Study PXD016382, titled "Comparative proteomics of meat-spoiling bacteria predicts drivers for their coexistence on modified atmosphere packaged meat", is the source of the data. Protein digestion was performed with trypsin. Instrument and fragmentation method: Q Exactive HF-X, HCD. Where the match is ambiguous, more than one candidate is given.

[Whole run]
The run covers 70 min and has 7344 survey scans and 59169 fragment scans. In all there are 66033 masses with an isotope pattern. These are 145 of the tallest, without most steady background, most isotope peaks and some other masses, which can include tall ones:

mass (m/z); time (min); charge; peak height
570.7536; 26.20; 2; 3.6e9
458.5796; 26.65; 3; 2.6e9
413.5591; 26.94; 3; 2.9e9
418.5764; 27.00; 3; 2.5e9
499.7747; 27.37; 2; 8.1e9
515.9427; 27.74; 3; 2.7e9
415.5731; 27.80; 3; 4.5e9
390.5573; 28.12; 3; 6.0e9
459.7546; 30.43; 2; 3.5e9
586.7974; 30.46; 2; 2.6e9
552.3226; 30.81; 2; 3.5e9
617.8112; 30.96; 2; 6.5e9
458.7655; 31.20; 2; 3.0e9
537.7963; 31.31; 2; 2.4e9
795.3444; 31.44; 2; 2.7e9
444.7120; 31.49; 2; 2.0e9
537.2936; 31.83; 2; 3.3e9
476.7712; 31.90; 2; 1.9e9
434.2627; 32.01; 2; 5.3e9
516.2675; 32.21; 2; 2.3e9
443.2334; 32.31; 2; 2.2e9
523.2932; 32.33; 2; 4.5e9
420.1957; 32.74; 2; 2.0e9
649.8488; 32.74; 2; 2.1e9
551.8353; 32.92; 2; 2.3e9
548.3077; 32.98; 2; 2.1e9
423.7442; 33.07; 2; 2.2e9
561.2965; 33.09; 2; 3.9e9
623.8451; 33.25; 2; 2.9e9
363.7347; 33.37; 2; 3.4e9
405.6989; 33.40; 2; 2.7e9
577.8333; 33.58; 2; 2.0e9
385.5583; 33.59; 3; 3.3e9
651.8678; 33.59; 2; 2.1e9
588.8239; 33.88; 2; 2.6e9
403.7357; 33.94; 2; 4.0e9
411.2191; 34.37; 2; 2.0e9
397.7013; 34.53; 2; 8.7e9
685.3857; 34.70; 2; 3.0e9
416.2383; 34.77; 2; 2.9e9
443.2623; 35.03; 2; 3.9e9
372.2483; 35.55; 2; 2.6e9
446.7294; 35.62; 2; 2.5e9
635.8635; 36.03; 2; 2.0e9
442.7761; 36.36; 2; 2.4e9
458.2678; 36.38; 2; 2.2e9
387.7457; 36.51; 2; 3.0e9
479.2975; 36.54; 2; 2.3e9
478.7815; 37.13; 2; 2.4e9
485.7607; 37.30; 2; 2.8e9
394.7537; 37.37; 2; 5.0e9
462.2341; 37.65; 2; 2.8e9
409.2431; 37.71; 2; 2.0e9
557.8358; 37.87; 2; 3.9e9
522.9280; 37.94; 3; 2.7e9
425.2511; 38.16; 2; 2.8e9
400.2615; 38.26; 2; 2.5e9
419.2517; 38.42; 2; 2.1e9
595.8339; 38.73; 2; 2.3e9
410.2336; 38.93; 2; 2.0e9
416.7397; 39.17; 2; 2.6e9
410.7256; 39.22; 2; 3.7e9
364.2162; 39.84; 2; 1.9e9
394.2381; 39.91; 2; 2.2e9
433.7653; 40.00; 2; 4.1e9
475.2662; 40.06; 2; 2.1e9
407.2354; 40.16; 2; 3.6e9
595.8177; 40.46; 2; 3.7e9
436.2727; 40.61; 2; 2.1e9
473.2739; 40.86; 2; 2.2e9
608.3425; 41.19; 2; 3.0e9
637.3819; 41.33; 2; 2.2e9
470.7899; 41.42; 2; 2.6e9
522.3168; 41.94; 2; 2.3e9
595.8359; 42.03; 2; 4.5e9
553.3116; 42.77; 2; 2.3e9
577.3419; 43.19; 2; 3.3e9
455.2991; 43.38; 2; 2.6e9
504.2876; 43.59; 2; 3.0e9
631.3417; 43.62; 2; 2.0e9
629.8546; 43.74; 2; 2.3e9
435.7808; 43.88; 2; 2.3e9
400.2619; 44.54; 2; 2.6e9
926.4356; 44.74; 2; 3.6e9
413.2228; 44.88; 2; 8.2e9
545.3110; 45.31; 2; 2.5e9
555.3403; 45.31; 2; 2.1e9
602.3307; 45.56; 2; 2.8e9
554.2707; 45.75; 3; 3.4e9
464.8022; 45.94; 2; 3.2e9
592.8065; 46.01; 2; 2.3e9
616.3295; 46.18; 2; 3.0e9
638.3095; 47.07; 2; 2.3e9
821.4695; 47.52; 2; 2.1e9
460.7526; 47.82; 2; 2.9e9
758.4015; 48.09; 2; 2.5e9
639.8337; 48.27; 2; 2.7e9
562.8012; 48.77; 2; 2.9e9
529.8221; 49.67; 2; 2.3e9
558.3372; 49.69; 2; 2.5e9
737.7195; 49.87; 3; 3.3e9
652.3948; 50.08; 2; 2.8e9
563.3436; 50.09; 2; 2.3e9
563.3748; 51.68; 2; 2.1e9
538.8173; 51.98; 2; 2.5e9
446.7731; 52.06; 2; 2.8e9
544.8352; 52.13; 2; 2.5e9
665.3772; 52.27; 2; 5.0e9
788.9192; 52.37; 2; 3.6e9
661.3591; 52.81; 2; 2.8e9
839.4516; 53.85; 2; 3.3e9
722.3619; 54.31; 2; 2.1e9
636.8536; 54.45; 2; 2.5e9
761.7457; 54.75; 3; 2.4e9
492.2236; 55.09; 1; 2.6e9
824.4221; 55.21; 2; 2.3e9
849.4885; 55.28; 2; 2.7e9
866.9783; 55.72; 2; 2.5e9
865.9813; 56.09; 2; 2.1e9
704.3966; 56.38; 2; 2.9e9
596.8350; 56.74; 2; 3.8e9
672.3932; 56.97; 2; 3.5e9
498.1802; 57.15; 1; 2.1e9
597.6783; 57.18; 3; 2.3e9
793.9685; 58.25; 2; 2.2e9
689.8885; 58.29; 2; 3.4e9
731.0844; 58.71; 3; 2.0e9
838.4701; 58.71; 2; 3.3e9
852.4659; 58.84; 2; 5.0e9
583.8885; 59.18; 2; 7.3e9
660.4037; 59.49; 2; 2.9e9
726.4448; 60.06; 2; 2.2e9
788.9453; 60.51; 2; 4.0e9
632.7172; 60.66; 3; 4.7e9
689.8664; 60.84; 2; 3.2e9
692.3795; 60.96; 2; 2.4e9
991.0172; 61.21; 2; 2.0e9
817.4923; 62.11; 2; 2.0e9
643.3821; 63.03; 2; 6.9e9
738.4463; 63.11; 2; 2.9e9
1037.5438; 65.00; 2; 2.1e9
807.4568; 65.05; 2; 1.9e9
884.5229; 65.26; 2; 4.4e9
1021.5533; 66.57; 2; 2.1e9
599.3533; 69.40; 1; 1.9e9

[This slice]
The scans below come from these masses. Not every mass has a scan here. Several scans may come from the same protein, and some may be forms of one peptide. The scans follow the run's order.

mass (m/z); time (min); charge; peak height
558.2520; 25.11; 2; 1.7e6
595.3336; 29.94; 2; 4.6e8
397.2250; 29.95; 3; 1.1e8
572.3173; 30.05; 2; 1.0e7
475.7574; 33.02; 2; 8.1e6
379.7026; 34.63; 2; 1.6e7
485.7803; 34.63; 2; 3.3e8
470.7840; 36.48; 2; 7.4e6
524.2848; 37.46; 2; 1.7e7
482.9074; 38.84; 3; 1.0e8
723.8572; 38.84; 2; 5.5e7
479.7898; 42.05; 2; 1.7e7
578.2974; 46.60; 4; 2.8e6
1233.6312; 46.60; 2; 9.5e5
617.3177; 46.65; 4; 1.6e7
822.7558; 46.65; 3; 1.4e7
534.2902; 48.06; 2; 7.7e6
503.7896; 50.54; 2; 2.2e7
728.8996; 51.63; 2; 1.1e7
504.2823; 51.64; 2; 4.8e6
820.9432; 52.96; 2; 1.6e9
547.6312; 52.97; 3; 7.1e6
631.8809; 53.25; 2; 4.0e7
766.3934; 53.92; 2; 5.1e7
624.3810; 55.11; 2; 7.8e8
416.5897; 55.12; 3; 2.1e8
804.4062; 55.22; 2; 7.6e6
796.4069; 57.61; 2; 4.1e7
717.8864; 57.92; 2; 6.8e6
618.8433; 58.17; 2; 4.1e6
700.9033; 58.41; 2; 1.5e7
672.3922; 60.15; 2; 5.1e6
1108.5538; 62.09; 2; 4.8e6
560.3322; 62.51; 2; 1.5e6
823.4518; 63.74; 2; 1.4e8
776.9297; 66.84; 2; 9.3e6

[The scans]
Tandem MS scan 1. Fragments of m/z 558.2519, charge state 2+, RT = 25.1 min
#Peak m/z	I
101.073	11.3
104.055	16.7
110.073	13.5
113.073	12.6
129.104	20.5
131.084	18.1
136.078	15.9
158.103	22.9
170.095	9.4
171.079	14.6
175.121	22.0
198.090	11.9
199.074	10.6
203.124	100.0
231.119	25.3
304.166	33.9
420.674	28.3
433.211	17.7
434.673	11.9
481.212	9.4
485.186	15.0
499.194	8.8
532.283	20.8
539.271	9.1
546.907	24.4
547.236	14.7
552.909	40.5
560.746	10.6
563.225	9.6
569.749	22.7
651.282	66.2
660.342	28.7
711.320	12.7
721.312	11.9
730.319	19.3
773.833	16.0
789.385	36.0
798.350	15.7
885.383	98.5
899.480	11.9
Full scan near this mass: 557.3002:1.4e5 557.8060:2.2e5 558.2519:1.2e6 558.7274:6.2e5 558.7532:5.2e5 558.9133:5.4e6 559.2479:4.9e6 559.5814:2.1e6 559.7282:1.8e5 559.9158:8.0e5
Likeliest peptide: MVSSGDNYSR (good)
From: TetR/AcrR family transcriptional regulator (CNY62_04885, A0A1D2KM50)
Ions assigned:
175.12 → y1
539.27 → y4
711.32 → y6
798.35 → y7
885.38 → y8
231.12 → b2
203.12 → a2
104.06 → Imm-M
136.08 → Imm-Y

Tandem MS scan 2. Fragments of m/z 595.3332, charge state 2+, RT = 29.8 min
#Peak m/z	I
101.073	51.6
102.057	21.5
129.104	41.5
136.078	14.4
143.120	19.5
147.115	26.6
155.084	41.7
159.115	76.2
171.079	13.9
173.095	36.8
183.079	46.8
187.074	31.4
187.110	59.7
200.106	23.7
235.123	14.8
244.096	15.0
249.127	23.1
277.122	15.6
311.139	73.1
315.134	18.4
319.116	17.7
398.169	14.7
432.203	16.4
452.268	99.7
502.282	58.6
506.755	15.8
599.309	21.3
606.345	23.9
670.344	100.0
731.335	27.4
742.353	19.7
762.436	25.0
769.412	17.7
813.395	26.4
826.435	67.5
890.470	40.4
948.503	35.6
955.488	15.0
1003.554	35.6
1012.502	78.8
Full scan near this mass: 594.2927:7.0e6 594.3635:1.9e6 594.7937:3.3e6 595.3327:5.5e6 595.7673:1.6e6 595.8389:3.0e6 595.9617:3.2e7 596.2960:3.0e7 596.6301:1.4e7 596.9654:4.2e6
Likeliest peptide: SVLSDKVANEK (good)
From: Large ribosomal subunit protein uL4 (rplD, A0A1D2KCZ3)
Ions assigned:
147.12 → y1
890.47 → y8
1003.55 → y9
502.28 → y9²⁺
187.11 → b2
129.10 → y1-H2O
159.12 → a2
315.13 → int. ANE
102.06 → Imm-E
Probable second peptide in the scan: EAQSSTGIGEGVAM(ox)PHAK [z=3] - y4 452.27, y5 599.31, y6 670.34, y7 769.41, y8 826.44, y10 1012.50

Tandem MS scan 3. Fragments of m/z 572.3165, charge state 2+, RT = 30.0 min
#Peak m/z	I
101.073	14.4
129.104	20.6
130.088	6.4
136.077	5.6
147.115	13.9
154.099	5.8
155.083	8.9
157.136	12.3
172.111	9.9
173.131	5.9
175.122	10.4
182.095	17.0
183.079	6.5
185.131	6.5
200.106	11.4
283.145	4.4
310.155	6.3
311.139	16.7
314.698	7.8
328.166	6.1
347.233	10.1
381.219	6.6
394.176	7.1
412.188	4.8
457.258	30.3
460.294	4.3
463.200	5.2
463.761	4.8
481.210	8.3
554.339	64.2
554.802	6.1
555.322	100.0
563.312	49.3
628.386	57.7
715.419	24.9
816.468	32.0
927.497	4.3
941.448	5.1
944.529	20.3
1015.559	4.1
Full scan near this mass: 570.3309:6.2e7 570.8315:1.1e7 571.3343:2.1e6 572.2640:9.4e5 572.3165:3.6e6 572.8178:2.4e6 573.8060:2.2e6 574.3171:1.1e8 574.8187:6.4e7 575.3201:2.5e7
Likeliest peptide: QAQTSPASVVR (firm)
From: MurR/RpiR family transcriptional regulator (CNY62_06670, A0A1D2LF25)
Ions assigned:
175.12 → y1
460.29 → y4
628.39 → y6
314.70 → y6²⁺
715.42 → y7
816.47 → y8
944.53 → y9
1015.56 → y10
200.11 → b2
328.17 → b3
927.50 → y9-NH3
463.76 → y9-H2O²⁺
182.10 → b2-H2O
183.08 → b2-NH3
310.16 → b3-H2O
311.14 → b3-NH3
412.19 → b4-NH3
101.07 → a1
172.11 → a2
563.31 → prec-H2O²⁺

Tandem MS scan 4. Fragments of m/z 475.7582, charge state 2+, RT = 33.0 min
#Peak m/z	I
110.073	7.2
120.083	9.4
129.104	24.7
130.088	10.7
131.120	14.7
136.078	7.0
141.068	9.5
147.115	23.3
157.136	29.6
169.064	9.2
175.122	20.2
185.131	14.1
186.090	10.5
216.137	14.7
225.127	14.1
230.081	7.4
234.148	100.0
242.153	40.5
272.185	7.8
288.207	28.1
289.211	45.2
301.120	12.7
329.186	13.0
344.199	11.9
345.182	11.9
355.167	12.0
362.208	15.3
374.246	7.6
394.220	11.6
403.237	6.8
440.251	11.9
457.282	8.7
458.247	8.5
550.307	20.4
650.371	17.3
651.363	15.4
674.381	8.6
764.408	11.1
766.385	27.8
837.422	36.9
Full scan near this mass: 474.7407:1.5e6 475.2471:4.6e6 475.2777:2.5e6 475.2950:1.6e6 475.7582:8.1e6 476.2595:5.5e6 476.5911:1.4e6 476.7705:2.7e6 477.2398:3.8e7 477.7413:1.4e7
Likeliest peptide: IADNYNLK (firm)
From: Alpha/beta hydrolase (BTBSAS_10145, A0A1D2K034)
Ions assigned:
147.12 → y1
374.25 → y3
766.39 → y6
837.42 → y7
185.13 → b2
129.10 → y1-H2O
130.09 → y1-NH3
157.14 → a2
301.12 → int. ADN
136.08 → Imm-Y

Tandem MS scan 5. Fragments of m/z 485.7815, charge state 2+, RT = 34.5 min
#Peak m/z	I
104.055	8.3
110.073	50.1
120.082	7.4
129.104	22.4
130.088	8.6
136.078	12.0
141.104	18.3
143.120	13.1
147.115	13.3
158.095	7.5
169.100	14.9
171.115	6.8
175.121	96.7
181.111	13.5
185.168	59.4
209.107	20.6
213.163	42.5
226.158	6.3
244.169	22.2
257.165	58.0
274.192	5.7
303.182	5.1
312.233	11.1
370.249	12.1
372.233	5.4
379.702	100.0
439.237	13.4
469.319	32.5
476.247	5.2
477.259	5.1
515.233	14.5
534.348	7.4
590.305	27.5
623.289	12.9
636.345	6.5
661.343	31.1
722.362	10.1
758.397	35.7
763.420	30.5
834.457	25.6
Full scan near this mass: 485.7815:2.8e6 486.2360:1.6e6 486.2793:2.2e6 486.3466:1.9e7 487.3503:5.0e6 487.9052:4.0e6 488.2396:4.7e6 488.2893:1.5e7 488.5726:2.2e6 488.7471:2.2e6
Likeliest peptide: LVPAGTGMPK (firm)
From: DNA-directed RNA polymerase subunit beta' (rpoC, A0A1D2KGW4)
Ions assigned:
147.12 → y1
244.17 → y2
590.31 → y6
661.34 → y7
758.40 → y8
379.70 → y8²⁺
213.16 → b2
129.10 → y1-H2O
130.09 → y1-NH3
226.16 → y2-H2O
185.17 → a2
515.23 → int. PAGTGM
104.06 → Imm-M

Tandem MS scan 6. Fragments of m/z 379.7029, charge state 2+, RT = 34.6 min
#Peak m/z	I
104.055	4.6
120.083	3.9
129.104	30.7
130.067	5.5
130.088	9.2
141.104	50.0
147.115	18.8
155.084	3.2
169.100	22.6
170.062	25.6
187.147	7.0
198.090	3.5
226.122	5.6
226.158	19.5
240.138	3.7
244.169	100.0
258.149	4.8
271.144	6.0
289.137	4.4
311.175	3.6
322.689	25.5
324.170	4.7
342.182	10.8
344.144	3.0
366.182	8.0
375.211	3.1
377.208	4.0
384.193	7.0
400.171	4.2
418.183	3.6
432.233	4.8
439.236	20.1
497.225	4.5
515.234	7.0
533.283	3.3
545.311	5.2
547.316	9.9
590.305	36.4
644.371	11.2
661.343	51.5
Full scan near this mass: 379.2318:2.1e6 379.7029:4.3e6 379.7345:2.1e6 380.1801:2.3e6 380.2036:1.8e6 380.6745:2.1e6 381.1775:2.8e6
Compared with scan 5, this peptide measures about 212.16 Da lighter. The two peak together, so the shorter may have broken off the longer in the ion source. Recurring here: scan 5's y1, y2, y6 and y7.
Likeliest peptide: PAGTGMPK (firm)
From: DNA-directed RNA polymerase subunit beta' (rpoC, A0A1D2KGW4)
Ions assigned:
147.12 → y1
244.17 → y2
375.21 → y3
432.23 → y4
533.28 → y5
590.31 → y6
661.34 → y7
169.10 → b2
226.12 → b3
384.19 → b5
515.23 → b6
129.10 → y1-H2O
130.09 → y1-NH3
226.16 → y2-H2O
366.18 → b5-H2O
497.23 → b6-H2O
141.10 → a2
104.06 → Imm-M

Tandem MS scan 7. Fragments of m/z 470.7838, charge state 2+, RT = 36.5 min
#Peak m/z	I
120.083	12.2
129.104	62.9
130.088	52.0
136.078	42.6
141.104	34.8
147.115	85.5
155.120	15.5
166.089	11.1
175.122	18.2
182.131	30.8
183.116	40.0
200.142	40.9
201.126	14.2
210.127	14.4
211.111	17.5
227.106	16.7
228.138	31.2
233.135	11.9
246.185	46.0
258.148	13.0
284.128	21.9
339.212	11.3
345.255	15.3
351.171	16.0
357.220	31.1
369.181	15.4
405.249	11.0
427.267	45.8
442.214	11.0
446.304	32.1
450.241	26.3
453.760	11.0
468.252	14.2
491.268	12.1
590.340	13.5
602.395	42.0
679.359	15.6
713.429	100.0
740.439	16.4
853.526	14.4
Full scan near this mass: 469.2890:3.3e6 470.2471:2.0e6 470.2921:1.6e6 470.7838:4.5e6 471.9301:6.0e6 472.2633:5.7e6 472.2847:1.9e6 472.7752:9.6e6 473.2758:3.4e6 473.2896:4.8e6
Likeliest peptide: NLQ(-nh3)GVTVVK (fair)
From: Large ribosomal subunit protein uL4 (rplD, A0A1D2KCZ3), if the peptide is right
Ions assigned:
147.12 → y1
246.19 → y2
345.26 → y3
446.30 → y4
602.40 → y6
713.43 → y7
357.22 → y7²⁺
228.14 → b2
129.10 → y1-H2O
130.09 → y1-NH3
405.25 → y8-NH3²⁺
210.13 → b2-H2O
211.11 → b2-NH3
200.14 → a2
183.12 → int. VT-H2O
201.13 → int. VT
258.15 → int. GVT
369.18 → int. Q(-nh3)GVT

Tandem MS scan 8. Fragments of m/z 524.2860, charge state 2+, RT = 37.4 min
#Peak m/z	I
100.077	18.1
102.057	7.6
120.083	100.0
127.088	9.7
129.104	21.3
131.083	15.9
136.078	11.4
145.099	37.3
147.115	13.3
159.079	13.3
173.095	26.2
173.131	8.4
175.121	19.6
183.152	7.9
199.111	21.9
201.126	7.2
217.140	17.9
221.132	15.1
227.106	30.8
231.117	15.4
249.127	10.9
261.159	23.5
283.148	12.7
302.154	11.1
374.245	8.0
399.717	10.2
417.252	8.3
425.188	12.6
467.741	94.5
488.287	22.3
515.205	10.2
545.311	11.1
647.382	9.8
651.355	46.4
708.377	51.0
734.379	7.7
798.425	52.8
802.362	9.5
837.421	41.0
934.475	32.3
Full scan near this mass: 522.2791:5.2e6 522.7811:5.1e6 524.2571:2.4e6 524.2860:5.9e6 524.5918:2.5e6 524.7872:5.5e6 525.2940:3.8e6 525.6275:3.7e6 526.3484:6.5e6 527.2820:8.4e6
Likeliest peptide: IPEYQIER (firm)
From: Uncharacterized protein (BTBSAS_30036, A0A1D2JQY4)
Ions assigned:
175.12 → y1
417.25 → y3
545.31 → y4
708.38 → y5
837.42 → y6
934.48 → y7
467.74 → y7²⁺
183.15 → a2
102.06 → Imm-E
136.08 → Imm-Y

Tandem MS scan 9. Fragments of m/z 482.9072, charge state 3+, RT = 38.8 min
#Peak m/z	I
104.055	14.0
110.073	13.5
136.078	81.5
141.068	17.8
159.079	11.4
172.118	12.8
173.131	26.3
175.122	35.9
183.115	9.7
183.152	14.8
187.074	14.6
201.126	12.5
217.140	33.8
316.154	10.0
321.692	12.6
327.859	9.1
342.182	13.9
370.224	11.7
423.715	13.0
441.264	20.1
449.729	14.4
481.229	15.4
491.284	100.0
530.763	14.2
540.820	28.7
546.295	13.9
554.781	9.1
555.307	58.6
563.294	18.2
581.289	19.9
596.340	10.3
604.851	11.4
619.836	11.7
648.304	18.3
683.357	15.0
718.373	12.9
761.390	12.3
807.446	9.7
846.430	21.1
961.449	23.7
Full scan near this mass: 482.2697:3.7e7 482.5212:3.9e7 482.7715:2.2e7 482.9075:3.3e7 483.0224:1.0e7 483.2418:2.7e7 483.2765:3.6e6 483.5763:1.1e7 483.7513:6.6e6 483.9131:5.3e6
Likeliest peptide: ADVTVDYHEIER (firm)
From: Alpha/beta hydrolase (BTBSAS_10145, A0A1D2K034)
Ions assigned:
175.12 → y1
546.30 → y4
683.36 → y5
342.18 → y5²⁺
846.43 → y6
423.72 → y6²⁺
961.45 → y7
481.23 → y7²⁺
530.76 → y8²⁺
581.29 → y9²⁺
187.07 → b2
159.08 → a2
316.15 → int. DVT
110.07 → Imm-H
136.08 → Imm-Y
Probable second peptide in the scan: RVGGANYQVPIEVRPDR [z=4] - b4 370.22, b5 441.26, b6 555.31, b7 718.37

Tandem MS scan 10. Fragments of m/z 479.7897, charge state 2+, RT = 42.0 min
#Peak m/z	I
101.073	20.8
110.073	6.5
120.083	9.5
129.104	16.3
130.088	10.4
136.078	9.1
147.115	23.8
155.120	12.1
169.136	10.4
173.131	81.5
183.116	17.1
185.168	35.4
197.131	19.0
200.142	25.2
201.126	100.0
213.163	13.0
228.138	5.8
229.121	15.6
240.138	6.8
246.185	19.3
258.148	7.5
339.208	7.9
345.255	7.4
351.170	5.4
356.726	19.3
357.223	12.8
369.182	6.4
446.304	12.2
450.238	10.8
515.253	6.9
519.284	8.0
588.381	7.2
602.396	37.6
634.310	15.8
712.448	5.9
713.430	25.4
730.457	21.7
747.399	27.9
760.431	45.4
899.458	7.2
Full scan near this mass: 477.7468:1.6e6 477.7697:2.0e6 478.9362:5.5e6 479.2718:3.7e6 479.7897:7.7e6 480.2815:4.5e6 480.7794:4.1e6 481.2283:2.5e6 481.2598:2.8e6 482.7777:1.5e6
Likeliest peptide: N(deam)LQGVTVVK (firm)
From: Large ribosomal subunit protein uL4 (rplD, A0A1D2KCZ3)
Ions assigned:
147.12 → y1
246.19 → y2
345.26 → y3
446.30 → y4
602.40 → y6
730.46 → y7
229.12 → b2
129.10 → y1-H2O
130.09 → y1-NH3
712.45 → y7-H2O
713.43 → y7-NH3
356.73 → y7-H2O²⁺
357.22 → y7-NH3²⁺
201.13 → a2
240.14 → int. GVT-H2O
258.15 → int. GVT
101.07 → Imm-Q

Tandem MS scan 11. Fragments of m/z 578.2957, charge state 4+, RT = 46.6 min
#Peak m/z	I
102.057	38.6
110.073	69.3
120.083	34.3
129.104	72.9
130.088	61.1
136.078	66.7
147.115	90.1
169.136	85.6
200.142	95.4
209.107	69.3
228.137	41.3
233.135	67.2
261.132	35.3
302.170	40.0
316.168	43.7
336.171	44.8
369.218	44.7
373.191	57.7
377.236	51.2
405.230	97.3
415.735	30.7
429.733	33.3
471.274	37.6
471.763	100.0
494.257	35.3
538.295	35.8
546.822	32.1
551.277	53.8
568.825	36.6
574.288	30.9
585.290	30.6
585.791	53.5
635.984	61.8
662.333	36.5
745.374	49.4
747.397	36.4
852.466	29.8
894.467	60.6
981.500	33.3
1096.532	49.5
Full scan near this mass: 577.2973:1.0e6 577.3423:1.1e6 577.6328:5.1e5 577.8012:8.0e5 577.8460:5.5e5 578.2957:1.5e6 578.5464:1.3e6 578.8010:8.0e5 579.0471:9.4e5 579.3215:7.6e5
Likeliest peptide: PVAHPENLENLDEDAKEYVK (firm)
From: Alpha/beta hydrolase (BTBSAS_10145, A0A1D2K034)
Ions assigned:
147.12 → y1
538.30 → y4
369.22 → y6²⁺
852.47 → y7
981.50 → y8
1096.53 → y9
662.33 → y11²⁺
635.98 → y16³⁺
405.23 → b4
316.17 → b6²⁺
745.37 → b7
373.19 → b7²⁺
429.73 → b8²⁺
494.26 → b9²⁺
551.28 → b10²⁺
129.10 → y1-H2O
130.09 → y1-NH3
169.14 → a2
377.24 → a4
200.14 → int. AK
209.11 → int. AH
228.14 → int. NL
102.06 → Imm-E
110.07 → Imm-H
136.08 → Imm-Y

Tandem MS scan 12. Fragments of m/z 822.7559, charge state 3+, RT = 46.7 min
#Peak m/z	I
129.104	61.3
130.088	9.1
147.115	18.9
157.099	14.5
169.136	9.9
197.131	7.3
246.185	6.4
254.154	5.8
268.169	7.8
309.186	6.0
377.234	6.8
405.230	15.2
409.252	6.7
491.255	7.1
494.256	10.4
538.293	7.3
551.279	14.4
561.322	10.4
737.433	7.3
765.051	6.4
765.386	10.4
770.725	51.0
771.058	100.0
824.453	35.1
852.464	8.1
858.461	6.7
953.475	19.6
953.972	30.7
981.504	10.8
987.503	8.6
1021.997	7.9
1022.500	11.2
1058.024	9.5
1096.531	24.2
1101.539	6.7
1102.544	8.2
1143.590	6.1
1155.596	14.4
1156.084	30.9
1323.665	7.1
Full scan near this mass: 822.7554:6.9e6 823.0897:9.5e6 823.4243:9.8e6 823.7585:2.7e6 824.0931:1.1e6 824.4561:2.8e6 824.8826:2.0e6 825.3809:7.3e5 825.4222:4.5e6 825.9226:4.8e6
Relative to scan 11, this peptide measures about 156.09 Da heavier. Shared peaks include scan 11's y1, y4, y7, y8 and y9. Shifted by that mass: scan 11's b4 to 561.32 (b6 here).
Likeliest peptide: GVPVAHPENLENLDEDAKEYVK (firm)
From: Alpha/beta hydrolase (BTBSAS_10145, A0A1D2K034)
Ions assigned:
147.12 → y1
246.19 → y2
409.25 → y3
538.29 → y4
737.43 → y6
852.46 → y7
981.50 → y8
491.26 → y8²⁺
1096.53 → y9
1323.67 → y11
953.48 → y16²⁺
1022.00 → y17²⁺
1155.60 → y20²⁺
770.73 → y20³⁺
157.10 → b2
254.15 → b3
561.32 → b6
1143.59 → b11
130.09 → y1-NH3
129.10 → a2
268.17 → int. PVA
405.23 → int. PVAH
771.06 → y20³⁺ 13C
953.97 → y16²⁺ 13C
1022.50 → y17²⁺ 13C

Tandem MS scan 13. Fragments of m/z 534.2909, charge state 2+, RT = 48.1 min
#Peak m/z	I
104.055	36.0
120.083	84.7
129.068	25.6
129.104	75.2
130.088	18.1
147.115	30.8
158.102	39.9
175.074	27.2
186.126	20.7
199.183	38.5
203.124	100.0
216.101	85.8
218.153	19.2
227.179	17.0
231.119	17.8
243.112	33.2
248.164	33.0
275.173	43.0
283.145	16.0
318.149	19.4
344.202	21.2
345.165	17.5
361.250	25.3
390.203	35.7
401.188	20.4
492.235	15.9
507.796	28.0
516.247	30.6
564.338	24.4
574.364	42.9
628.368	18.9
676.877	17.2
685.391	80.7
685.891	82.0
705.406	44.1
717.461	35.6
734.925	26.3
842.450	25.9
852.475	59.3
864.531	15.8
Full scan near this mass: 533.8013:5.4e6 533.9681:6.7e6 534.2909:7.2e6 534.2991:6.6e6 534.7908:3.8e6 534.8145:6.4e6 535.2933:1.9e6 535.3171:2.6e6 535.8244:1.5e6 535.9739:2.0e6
Likeliest peptide: TNFMNVITK (firm)
From: TetR/AcrR family transcriptional regulator (CNY62_04885, A0A1D2KM50)
Ions assigned:
147.12 → y1
248.16 → y2
361.25 → y3
574.36 → y5
705.41 → y6
852.48 → y7
216.10 → b2
129.10 → y1-H2O
130.09 → y1-NH3
344.20 → y6-H2O²⁺
345.17 → b3-H2O
492.24 → int. FMNV
104.06 → Imm-M
120.08 → Imm-F

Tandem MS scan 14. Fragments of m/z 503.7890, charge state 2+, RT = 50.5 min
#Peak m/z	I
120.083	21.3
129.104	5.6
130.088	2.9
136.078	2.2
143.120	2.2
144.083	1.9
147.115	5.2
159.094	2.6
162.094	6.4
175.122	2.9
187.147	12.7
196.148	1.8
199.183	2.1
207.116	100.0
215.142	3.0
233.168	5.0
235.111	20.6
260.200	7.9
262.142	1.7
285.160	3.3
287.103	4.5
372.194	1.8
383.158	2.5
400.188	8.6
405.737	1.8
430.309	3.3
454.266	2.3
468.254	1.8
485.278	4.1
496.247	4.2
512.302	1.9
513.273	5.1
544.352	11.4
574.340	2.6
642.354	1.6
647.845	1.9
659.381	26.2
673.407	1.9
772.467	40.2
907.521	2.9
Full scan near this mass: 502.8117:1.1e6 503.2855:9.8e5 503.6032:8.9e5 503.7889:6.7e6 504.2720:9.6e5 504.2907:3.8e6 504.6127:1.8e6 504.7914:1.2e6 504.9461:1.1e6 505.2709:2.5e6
Likeliest peptide: SFIDNGLLK (firm)
From: Uncharacterized protein (BTBSAS_30036, A0A1D2JQY4)
Ions assigned:
147.12 → y1
260.20 → y2
430.31 → y4
544.35 → y5
659.38 → y6
772.47 → y7
235.11 → b2
129.10 → y1-H2O
130.09 → y1-NH3
642.35 → y6-NH3
207.12 → a2
285.16 → int. NGL
287.10 → int. DNG
400.19 → int. IDNG
120.08 → Imm-F

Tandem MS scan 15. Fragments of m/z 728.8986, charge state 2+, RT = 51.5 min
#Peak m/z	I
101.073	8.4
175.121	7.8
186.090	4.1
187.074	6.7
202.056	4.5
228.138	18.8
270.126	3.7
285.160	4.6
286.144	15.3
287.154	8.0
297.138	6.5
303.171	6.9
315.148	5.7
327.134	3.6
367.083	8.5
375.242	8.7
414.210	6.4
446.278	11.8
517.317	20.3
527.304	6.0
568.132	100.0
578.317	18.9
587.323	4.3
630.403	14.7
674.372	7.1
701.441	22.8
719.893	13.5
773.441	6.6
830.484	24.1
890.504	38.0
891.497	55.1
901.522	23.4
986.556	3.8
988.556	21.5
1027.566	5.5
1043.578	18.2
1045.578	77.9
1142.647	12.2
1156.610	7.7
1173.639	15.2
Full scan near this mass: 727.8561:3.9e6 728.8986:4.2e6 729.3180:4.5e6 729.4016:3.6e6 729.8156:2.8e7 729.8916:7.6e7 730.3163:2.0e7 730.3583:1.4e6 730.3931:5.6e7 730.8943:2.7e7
Likeliest peptide: QWVGGGVVFGPTPR (good)
From: Large ribosomal subunit protein uL4 (rplD, A0A1D2KCZ3)
Ions assigned:
175.12 → y1
527.30 → y5
674.37 → y6
773.44 → y7
986.56 → y10
1043.58 → y11
1142.65 → y12
315.15 → b2
297.14 → b2-H2O
101.07 → a1
287.15 → a2
719.89 → prec-H2O²⁺

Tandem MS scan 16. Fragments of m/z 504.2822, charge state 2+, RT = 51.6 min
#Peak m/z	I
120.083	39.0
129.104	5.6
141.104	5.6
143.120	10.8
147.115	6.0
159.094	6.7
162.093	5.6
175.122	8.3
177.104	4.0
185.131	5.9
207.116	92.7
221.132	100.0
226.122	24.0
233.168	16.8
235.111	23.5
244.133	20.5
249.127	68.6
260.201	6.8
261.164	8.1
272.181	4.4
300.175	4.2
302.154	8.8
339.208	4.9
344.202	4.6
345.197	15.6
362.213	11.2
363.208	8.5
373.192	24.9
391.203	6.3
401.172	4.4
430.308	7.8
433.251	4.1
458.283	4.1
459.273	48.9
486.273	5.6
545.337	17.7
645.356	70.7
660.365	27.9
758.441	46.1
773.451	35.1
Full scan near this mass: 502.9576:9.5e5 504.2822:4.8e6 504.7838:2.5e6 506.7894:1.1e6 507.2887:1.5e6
Compared with scan 14, the neutral mass is about 0.99 Da heavier. The peaks in common include scan 14's b2, y1, y2 and y4. Shifted by that mass: scan 14's y5 to 545.34, y6 to 660.37, y7 to 773.45.
Likeliest peptide: SFIDN(deam)GLLK (firm)
From: Uncharacterized protein (BTBSAS_30036, A0A1D2JQY4)
Ions assigned:
147.12 → y1
260.20 → y2
430.31 → y4
545.34 → y5
660.37 → y6
773.45 → y7
235.11 → b2
129.10 → y1-H2O
207.12 → a2
401.17 → int. IDN(deam)G
120.08 → Imm-F

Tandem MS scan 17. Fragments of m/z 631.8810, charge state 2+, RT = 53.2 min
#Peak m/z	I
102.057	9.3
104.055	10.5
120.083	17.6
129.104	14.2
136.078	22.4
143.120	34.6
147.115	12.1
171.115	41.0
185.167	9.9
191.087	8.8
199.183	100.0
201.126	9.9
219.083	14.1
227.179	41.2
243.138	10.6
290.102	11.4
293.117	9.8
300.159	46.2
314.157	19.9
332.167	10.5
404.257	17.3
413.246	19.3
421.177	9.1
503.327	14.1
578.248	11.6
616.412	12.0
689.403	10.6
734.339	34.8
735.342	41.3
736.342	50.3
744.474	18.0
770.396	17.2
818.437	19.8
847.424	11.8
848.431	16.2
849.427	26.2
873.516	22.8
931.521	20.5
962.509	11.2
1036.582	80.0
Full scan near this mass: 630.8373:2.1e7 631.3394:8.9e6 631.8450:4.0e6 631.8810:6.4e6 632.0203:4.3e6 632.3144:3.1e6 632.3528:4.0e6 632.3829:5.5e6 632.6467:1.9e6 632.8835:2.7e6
Likeliest peptide: IIYEQIVSGLK (firm)
From: Uncharacterized protein (BTBSAS_30036, A0A1D2JQY4)
Ions assigned:
147.12 → y1
404.26 → y4
503.33 → y5
616.41 → y6
744.47 → y7
873.52 → y8
1036.58 → y9
227.18 → b2
129.10 → y1-H2O
199.18 → a2
421.18 → int. YEQ
102.06 → Imm-E
136.08 → Imm-Y

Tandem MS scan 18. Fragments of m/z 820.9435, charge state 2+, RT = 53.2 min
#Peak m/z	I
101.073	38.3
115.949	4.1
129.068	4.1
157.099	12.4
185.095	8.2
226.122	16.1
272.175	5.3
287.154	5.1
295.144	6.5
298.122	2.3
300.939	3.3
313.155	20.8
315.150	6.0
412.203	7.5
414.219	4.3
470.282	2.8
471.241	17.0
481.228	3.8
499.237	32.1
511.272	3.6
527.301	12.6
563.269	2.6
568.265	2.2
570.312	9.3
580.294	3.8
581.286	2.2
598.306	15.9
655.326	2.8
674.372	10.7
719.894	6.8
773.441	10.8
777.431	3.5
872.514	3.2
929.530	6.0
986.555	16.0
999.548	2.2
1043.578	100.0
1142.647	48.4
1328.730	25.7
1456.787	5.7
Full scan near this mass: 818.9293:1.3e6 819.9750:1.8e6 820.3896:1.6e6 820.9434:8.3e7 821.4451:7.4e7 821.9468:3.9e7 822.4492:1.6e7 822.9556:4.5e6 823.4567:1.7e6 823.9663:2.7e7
Against scan 15, this peptide measures about 184.09 Da heavier. Shared peaks include scan 15's y5, y6, y7, y10, y11 and y12. Moved by the same mass: scan 15's b2 to 499.24 (b4 here).
Likeliest peptide: SPQWVGGGVVFGPTPR (firm)
From: Large ribosomal subunit protein uL4 (rplD, A0A1D2KCZ3)
Ions assigned:
272.18 → y2
470.28 → y4
527.30 → y5
674.37 → y6
773.44 → y7
872.51 → y8
929.53 → y9
986.56 → y10
1043.58 → y11
1142.65 → y12
1328.73 → y13
1456.79 → y14
777.43 → y15²⁺
185.10 → b2
313.16 → b3
499.24 → b4
598.31 → b5
655.33 → b6
719.89 → y14-H2O²⁺
295.14 → b3-H2O
481.23 → b4-H2O
580.29 → b5-H2O
581.29 → b5-NH3
157.10 → a2
471.24 → a4
570.31 → a5
226.12 → int. PQ
287.15 → int. QW-CO
315.15 → int. QW
412.20 → int. PQW
414.22 → int. QWV
511.27 → int. PQWV
101.07 → Imm-Q

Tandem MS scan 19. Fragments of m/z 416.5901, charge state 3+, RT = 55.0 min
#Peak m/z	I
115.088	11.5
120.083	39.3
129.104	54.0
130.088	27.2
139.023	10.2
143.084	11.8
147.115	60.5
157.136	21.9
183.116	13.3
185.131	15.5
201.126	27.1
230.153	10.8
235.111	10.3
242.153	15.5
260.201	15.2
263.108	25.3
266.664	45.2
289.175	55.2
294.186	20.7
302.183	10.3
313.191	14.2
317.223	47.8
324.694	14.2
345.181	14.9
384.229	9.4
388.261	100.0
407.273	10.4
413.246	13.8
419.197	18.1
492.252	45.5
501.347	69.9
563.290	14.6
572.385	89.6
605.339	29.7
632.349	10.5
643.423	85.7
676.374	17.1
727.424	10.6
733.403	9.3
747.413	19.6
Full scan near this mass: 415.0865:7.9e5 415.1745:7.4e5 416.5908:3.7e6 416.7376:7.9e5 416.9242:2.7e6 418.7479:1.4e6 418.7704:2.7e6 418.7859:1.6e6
Likeliest peptide: TKDFIAALAGLK (firm)
From: Large ribosomal subunit protein uL4 (rplD, A0A1D2KCZ3)
Ions assigned:
147.12 → y1
260.20 → y2
317.22 → y3
388.26 → y4
501.35 → y5
572.39 → y6
643.42 → y7
230.15 → b2
345.18 → b3
492.25 → b4
605.34 → b5
676.37 → b6
747.41 → b7
129.10 → y1-H2O
130.09 → y1-NH3
115.09 → int. AA-CO
143.08 → int. AA
157.14 → int. IA-CO
185.13 → int. IA
235.11 → int. DF-CO
242.15 → int. LAG
263.11 → int. DF
313.19 → int. ALAG
120.08 → Imm-F

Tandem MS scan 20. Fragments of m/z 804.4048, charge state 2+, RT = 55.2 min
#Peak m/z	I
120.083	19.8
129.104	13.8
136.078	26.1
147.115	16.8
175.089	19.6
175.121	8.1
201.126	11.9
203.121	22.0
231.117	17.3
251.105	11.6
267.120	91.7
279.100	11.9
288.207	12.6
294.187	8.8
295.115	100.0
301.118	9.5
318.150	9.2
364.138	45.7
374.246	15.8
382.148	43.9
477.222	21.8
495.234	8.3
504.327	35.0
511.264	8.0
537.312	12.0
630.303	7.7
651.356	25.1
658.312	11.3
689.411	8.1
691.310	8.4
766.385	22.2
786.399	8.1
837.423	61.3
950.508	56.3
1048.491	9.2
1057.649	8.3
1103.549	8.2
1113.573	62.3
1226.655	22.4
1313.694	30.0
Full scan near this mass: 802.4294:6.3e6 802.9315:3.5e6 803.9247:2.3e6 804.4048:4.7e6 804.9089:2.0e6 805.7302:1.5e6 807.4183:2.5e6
Compared with scan 4, this peptide measures about 657.29 Da heavier. Recurring here: that scan's y1, y3, y6 and y7.
Likeliest peptide: M(ox)FSLYIADNYNLK (firm)
From: Alpha/beta hydrolase (BTBSAS_10145, A0A1D2K034)
Ions assigned:
147.12 → y1
374.25 → y3
537.31 → y4
651.36 → y5
766.39 → y6
837.42 → y7
950.51 → y8
1113.57 → y9
1226.66 → y10
1313.69 → y11
295.12 → b2
382.15 → b3
495.23 → b4
129.10 → y1-H2O
231.12 → b2-CH4SO
318.15 → b3-CH4SO
364.14 → b3-H2O
477.22 → b4-H2O
267.12 → a2
201.13 → int. SL
301.12 → int. ADN
511.26 → int. FSLY
120.08 → Imm-F
136.08 → Imm-Y

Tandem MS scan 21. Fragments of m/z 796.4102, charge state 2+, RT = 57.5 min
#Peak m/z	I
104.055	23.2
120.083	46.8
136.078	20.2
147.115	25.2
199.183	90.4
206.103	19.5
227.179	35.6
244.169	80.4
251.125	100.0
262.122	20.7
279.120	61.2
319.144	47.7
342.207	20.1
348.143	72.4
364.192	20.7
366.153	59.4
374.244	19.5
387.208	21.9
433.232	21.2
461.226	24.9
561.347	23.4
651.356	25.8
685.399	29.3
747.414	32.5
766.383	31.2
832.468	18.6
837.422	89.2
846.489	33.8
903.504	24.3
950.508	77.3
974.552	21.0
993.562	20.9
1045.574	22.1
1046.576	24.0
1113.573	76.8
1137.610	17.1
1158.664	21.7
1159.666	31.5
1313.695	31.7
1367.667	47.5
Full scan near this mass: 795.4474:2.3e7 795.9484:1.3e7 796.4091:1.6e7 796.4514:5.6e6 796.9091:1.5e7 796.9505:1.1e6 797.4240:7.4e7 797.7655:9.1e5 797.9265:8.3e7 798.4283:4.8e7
Compared with scan 20, the neutral mass is about 15.99 Da lighter. Recurring here: that scan's y1, y3, y5, y6, y7, y8, y9 and y11. Moved by the same mass: scan 20's b2 to 279.12, b3 to 366.15.
Likeliest peptide: MFSLYIADNYNLK (firm)
From: Alpha/beta hydrolase (BTBSAS_10145, A0A1D2K034)
Ions assigned:
147.12 → y1
374.24 → y3
651.36 → y5
766.38 → y6
837.42 → y7
950.51 → y8
1113.57 → y9
1313.70 → y11
279.12 → b2
366.15 → b3
348.14 → b3-H2O
461.23 → b4-H2O
251.13 → a2
364.19 → int. SLY
104.06 → Imm-M
120.08 → Imm-F
136.08 → Imm-Y

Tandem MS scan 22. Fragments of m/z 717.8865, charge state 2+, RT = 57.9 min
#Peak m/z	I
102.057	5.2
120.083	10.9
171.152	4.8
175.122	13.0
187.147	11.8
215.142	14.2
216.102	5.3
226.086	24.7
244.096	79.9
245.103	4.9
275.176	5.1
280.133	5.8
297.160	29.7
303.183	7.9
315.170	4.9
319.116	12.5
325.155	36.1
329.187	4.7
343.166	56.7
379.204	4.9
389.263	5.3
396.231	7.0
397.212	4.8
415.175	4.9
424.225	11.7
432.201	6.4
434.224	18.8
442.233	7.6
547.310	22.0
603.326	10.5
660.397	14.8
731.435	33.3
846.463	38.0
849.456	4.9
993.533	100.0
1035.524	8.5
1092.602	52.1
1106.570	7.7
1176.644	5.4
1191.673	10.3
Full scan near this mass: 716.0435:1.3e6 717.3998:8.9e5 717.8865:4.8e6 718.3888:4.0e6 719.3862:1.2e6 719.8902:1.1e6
Likeliest peptide: ENVVFDAIIMQR (firm)
From: Large ribosomal subunit protein uL4 (rplD, A0A1D2KCZ3)
Ions assigned:
175.12 → y1
303.18 → y2
434.22 → y3
547.31 → y4
660.40 → y5
731.44 → y6
846.46 → y7
993.53 → y8
1092.60 → y9
1191.67 → y10
244.10 → b2
343.17 → b3
442.23 → b4
226.09 → b2-H2O
325.16 → b3-H2O
424.23 → b4-H2O
102.06 → a1
216.10 → a2
315.17 → a3
120.08 → Imm-F

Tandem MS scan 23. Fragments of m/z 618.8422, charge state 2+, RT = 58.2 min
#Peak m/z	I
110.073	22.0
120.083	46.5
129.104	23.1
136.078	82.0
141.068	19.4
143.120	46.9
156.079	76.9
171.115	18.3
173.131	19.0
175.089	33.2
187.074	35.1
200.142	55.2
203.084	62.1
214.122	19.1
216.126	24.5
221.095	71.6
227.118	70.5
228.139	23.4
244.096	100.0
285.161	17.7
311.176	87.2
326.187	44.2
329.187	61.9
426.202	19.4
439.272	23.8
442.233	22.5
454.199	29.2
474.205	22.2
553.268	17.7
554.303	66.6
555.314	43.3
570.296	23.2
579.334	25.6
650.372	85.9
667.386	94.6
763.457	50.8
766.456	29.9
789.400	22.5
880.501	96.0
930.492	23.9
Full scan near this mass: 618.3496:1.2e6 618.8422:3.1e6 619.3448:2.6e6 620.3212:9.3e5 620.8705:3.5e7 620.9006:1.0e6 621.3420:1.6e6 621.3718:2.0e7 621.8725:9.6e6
Likeliest peptide: ADGINVLDIVAH (firm)
From: Large ribosomal subunit protein uL4 (rplD, A0A1D2KCZ3)
Ions assigned:
156.08 → y1
227.12 → y2
326.19 → y3
439.27 → y4
554.30 → y5
667.39 → y6
766.46 → y7
880.50 → y8
187.07 → b2
244.10 → b3
570.30 → b6
454.20 → b5-NH3
553.27 → b6-NH3
143.12 → int. GI-CO
171.12 → int. GI
200.14 → int. IN-CO
214.12 → int. NV
228.14 → int. IN
285.16 → int. GIN
442.23 → int. NVLD
110.07 → Imm-H

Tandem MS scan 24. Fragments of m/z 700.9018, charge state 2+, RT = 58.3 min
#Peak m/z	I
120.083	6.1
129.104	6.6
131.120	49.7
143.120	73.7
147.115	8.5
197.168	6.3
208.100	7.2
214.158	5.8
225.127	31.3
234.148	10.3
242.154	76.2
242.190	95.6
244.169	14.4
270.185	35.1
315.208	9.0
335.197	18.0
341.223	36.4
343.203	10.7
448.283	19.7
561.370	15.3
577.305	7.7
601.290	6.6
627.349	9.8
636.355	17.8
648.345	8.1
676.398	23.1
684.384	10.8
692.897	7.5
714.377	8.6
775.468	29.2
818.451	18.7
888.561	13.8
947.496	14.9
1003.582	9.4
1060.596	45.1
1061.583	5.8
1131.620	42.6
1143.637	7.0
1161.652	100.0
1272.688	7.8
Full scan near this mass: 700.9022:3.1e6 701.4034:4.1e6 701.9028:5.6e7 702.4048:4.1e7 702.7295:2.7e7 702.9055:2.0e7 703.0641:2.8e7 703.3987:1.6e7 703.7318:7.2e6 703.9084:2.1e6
Likeliest peptide: (cam)-LVALEGLAFDAPK (tentative)
From: Large ribosomal subunit protein uL4 (rplD, A0A1D2KCZ3), if the peptide is right
Ions assigned:
147.12 → y1
244.17 → y2
315.21 → y3
577.31 → y5
648.35 → y6
818.45 → y8
947.50 → y9
1131.62 → y11
270.19 → b2
341.22 → b3
129.10 → y1-H2O
143.12 → a1
242.19 → a2
242.15 → int. GLA
120.08 → Imm-F

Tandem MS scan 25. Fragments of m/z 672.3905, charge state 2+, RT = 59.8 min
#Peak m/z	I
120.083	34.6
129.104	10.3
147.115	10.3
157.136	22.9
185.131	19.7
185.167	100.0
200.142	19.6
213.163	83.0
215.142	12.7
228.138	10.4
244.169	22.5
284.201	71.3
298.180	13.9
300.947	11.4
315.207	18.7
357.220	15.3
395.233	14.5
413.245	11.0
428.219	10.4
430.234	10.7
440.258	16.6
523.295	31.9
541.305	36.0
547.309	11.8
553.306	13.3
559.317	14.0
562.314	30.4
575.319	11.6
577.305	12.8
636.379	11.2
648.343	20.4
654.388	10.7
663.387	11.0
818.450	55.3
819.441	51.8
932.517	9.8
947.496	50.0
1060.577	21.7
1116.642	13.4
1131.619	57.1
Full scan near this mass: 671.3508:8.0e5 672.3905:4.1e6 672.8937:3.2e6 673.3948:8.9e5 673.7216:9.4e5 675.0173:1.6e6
Likeliest peptide: LVALEGLAFDAPK (firm)
From: Large ribosomal subunit protein uL4 (rplD, A0A1D2KCZ3)
Ions assigned:
147.12 → y1
244.17 → y2
315.21 → y3
430.23 → y4
577.31 → y5
648.34 → y6
818.45 → y8
947.50 → y9
1060.58 → y10
1131.62 → y11
213.16 → b2
284.20 → b3
129.10 → y1-H2O
298.18 → y3-NH3
185.17 → a2
663.39 → prec-H2O²⁺
157.14 → int. AL-CO
185.13 → int. AL
413.25 → int. VALE
120.08 → Imm-F

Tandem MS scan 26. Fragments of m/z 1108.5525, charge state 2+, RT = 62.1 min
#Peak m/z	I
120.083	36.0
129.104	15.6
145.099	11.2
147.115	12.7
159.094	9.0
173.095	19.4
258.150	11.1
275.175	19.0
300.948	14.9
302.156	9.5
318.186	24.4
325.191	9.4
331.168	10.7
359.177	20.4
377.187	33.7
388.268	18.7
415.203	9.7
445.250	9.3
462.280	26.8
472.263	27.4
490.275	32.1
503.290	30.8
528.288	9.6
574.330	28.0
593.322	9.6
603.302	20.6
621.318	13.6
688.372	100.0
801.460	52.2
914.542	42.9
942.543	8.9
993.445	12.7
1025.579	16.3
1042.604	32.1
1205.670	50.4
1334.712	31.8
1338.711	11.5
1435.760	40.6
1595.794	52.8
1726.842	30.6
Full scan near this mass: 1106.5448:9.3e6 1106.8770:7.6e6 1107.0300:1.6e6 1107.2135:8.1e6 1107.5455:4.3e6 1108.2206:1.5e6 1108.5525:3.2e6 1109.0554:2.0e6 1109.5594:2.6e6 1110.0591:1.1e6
Likeliest peptide: TAFGLMC(cam)TEYQLINADLQK (firm)
From: Sialate O-acetylesterase (CNY62_00495, A0A1D2LYL3)
Ions assigned:
147.12 → y1
275.18 → y2
503.29 → y4
574.33 → y5
688.37 → y6
801.46 → y7
914.54 → y8
1042.60 → y9
1205.67 → y10
1334.71 → y11
1435.76 → y12
1595.79 → y13
1726.84 → y14
173.10 → b2
377.19 → b4
490.28 → b5
621.32 → b6
129.10 → y1-H2O
258.15 → y2-NH3
1025.58 → y9-NH3
302.16 → b3-H2O
359.18 → b4-H2O
472.26 → b5-H2O
603.30 → b6-H2O
145.10 → a2
462.28 → a5
593.32 → a6
318.19 → int. FGL
120.08 → Imm-F

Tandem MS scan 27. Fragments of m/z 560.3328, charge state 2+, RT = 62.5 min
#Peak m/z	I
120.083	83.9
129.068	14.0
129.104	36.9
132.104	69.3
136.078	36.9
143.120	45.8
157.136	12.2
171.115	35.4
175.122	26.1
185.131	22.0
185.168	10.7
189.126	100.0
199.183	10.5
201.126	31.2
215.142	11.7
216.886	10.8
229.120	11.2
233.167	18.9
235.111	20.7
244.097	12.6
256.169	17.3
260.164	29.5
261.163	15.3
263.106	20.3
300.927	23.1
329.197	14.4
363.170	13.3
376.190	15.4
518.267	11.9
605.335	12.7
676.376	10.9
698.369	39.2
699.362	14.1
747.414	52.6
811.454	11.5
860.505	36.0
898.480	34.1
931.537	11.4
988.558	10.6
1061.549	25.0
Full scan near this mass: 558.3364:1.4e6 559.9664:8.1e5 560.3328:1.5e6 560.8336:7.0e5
Compared with scan 19, the neutral mass is about 128.10 Da lighter. Recurring here: that scan's b5, b6 and b7. Moved by the same mass: scan 19's y2 to 132.10 (y1 here), y3 to 189.13 (y2 here), y4 to 260.16 (y3 here).
Likeliest peptide: TKDFIAALAGL (firm)
From: Large ribosomal subunit protein uL4 (rplD, A0A1D2KCZ3)
Ions assigned:
132.10 → y1
189.13 → y2
260.16 → y3
605.34 → b5
676.38 → b6
747.41 → b7
860.51 → b8
931.54 → b9
988.56 → b10
171.12 → y2-H2O
256.17 → int. IAA
376.19 → int. DFI
120.08 → Imm-F

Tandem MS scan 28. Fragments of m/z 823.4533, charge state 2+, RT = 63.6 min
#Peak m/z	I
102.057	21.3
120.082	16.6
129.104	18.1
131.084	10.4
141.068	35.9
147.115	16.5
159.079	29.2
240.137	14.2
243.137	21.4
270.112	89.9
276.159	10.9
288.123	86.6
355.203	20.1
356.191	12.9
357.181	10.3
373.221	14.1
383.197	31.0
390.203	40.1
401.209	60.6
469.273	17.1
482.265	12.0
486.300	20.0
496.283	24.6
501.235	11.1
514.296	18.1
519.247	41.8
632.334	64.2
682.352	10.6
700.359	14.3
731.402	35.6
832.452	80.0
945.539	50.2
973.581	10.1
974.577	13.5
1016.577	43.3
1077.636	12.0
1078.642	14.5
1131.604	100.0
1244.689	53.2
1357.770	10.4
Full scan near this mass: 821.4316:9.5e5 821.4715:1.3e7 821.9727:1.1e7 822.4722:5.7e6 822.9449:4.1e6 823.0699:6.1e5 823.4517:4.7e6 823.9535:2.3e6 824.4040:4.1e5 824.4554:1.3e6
Likeliest peptide: unknown

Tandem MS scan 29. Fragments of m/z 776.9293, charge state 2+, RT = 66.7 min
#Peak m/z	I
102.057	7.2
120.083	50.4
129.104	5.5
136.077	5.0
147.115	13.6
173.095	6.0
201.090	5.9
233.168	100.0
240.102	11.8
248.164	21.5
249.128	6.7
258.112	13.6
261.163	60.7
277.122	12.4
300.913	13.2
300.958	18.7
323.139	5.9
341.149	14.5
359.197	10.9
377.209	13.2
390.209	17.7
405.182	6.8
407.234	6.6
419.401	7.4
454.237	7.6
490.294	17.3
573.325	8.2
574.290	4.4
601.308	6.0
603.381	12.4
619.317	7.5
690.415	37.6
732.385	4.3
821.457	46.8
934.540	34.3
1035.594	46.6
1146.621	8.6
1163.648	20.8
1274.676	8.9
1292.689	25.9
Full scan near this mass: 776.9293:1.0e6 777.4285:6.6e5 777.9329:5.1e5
Likeliest peptide: LFEQTLMSLLETK (firm)
From: TetR/AcrR family transcriptional regulator (CNY62_04885, A0A1D2KM50)
Ions assigned:
147.12 → y1
248.16 → y2
377.21 → y3
490.29 → y4
603.38 → y5
690.42 → y6
821.46 → y7
934.54 → y8
1035.59 → y9
1163.65 → y10
1292.69 → y11
261.16 → b2
390.21 → b3
619.32 → b5
129.10 → y1-H2O
359.20 → y3-H2O
1146.62 → y10-NH3
573.33 → y10-H2O²⁺
1274.68 → y11-H2O
601.31 → b5-H2O
233.17 → a2
240.10 → int. EQ-H2O
249.13 → int. FE-CO
258.11 → int. EQ
277.12 → int. FE
405.18 → int. FEQ
102.06 → Imm-E
120.08 → Imm-F

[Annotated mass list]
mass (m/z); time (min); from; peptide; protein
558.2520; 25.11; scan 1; MVSSGDNYSR; TetR/AcrR family transcriptional regulator (A0A1D2KM50)
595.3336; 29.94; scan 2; SVLSDKVANEK; rplD
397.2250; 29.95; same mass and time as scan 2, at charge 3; SVLSDKVANEK; rplD
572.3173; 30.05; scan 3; QAQTSPASVVR; MurR/RpiR family transcriptional regulator (A0A1D2LF25)
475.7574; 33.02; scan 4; IADNYNLK; Alpha/beta hydrolase (A0A1D2K034)
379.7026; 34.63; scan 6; PAGTGMPK; rpoC
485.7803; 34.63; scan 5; LVPAGTGMPK; rpoC
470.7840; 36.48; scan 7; NLQ(-nh3)GVTVVK (uncertain); rplD, if the peptide is right
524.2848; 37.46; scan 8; IPEYQIER; Uncharacterized protein (A0A1D2JQY4)
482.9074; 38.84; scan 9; ADVTVDYHEIER; Alpha/beta hydrolase (A0A1D2K034)
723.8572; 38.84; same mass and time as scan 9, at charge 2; ADVTVDYHEIER; Alpha/beta hydrolase (A0A1D2K034)
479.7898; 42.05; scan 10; N(deam)LQGVTVVK; rplD
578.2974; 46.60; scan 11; PVAHPENLENLDEDAKEYVK; Alpha/beta hydrolase (A0A1D2K034)
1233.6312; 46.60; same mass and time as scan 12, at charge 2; GVPVAHPENLENLDEDAKEYVK; Alpha/beta hydrolase (A0A1D2K034)
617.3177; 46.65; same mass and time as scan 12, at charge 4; GVPVAHPENLENLDEDAKEYVK; Alpha/beta hydrolase (A0A1D2K034)
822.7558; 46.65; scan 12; GVPVAHPENLENLDEDAKEYVK; Alpha/beta hydrolase (A0A1D2K034)
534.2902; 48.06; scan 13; TNFMNVITK; TetR/AcrR family transcriptional regulator (A0A1D2KM50)
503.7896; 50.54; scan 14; SFIDNGLLK; Uncharacterized protein (A0A1D2JQY4)
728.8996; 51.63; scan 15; QWVGGGVVFGPTPR; rplD
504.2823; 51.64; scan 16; SFIDN(deam)GLLK; Uncharacterized protein (A0A1D2JQY4)
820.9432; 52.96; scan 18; SPQWVGGGVVFGPTPR; rplD
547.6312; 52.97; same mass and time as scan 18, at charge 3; SPQWVGGGVVFGPTPR; rplD
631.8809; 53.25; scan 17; IIYEQIVSGLK; Uncharacterized protein (A0A1D2JQY4)
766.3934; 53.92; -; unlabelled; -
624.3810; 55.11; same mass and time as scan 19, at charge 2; TKDFIAALAGLK; rplD
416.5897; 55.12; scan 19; TKDFIAALAGLK; rplD
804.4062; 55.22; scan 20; M(ox)FSLYIADNYNLK; Alpha/beta hydrolase (A0A1D2K034)
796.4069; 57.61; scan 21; MFSLYIADNYNLK; Alpha/beta hydrolase (A0A1D2K034)
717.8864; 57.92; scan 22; ENVVFDAIIMQR; rplD
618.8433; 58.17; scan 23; ADGINVLDIVAH; rplD
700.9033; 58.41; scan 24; (cam)-LVALEGLAFDAPK (uncertain); rplD, if the peptide is right
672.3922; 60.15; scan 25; LVALEGLAFDAPK; rplD
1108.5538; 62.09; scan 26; TAFGLMC(cam)TEYQLINADLQK; Sialate O-acetylesterase (A0A1D2LYL3)
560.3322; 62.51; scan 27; TKDFIAALAGL; rplD
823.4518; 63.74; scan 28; unlabelled; -
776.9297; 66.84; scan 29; LFEQTLMSLLETK; TetR/AcrR family transcriptional regulator (A0A1D2KM50)

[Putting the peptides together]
- Scans 1, 13 and 29: 3 peptides of TetR/AcrR family transcriptional regulator (CNY62_04885, A0A1D2KM50). These scans cover residues 12-24, 94-102 and 159-168 of its 180 residues.
- Scans 2, 10, 15, 18, 19, 22, 23, 25 and 27: 9 peptides of Large ribosomal subunit protein uL4 (rplD, A0A1D2KCZ3). These scans cover residues 30-41, 80-95, 112-147 and 169-189 of its 207 residues. Scans 7 and 24 may belong here too.
- Scans 4, 9, 11, 12, 20 and 21: 5 peptides of Alpha/beta hydrolase (BTBSAS_10145, A0A1D2K034). These scans cover residues 32-53, 256-268 and 311-322 of its 347 residues.
- Scans 5 and 6: 2 peptides of DNA-directed RNA polymerase subunit beta' (rpoC, A0A1D2KGW4). These scans cover residues 1170-1179 of its 1201 residues.
- Scans 8, 14, 16 and 17: 3 peptides of Uncharacterized protein (BTBSAS_30036, A0A1D2JQY4). These scans cover residues 72-90 and 218-226 of its 328 residues.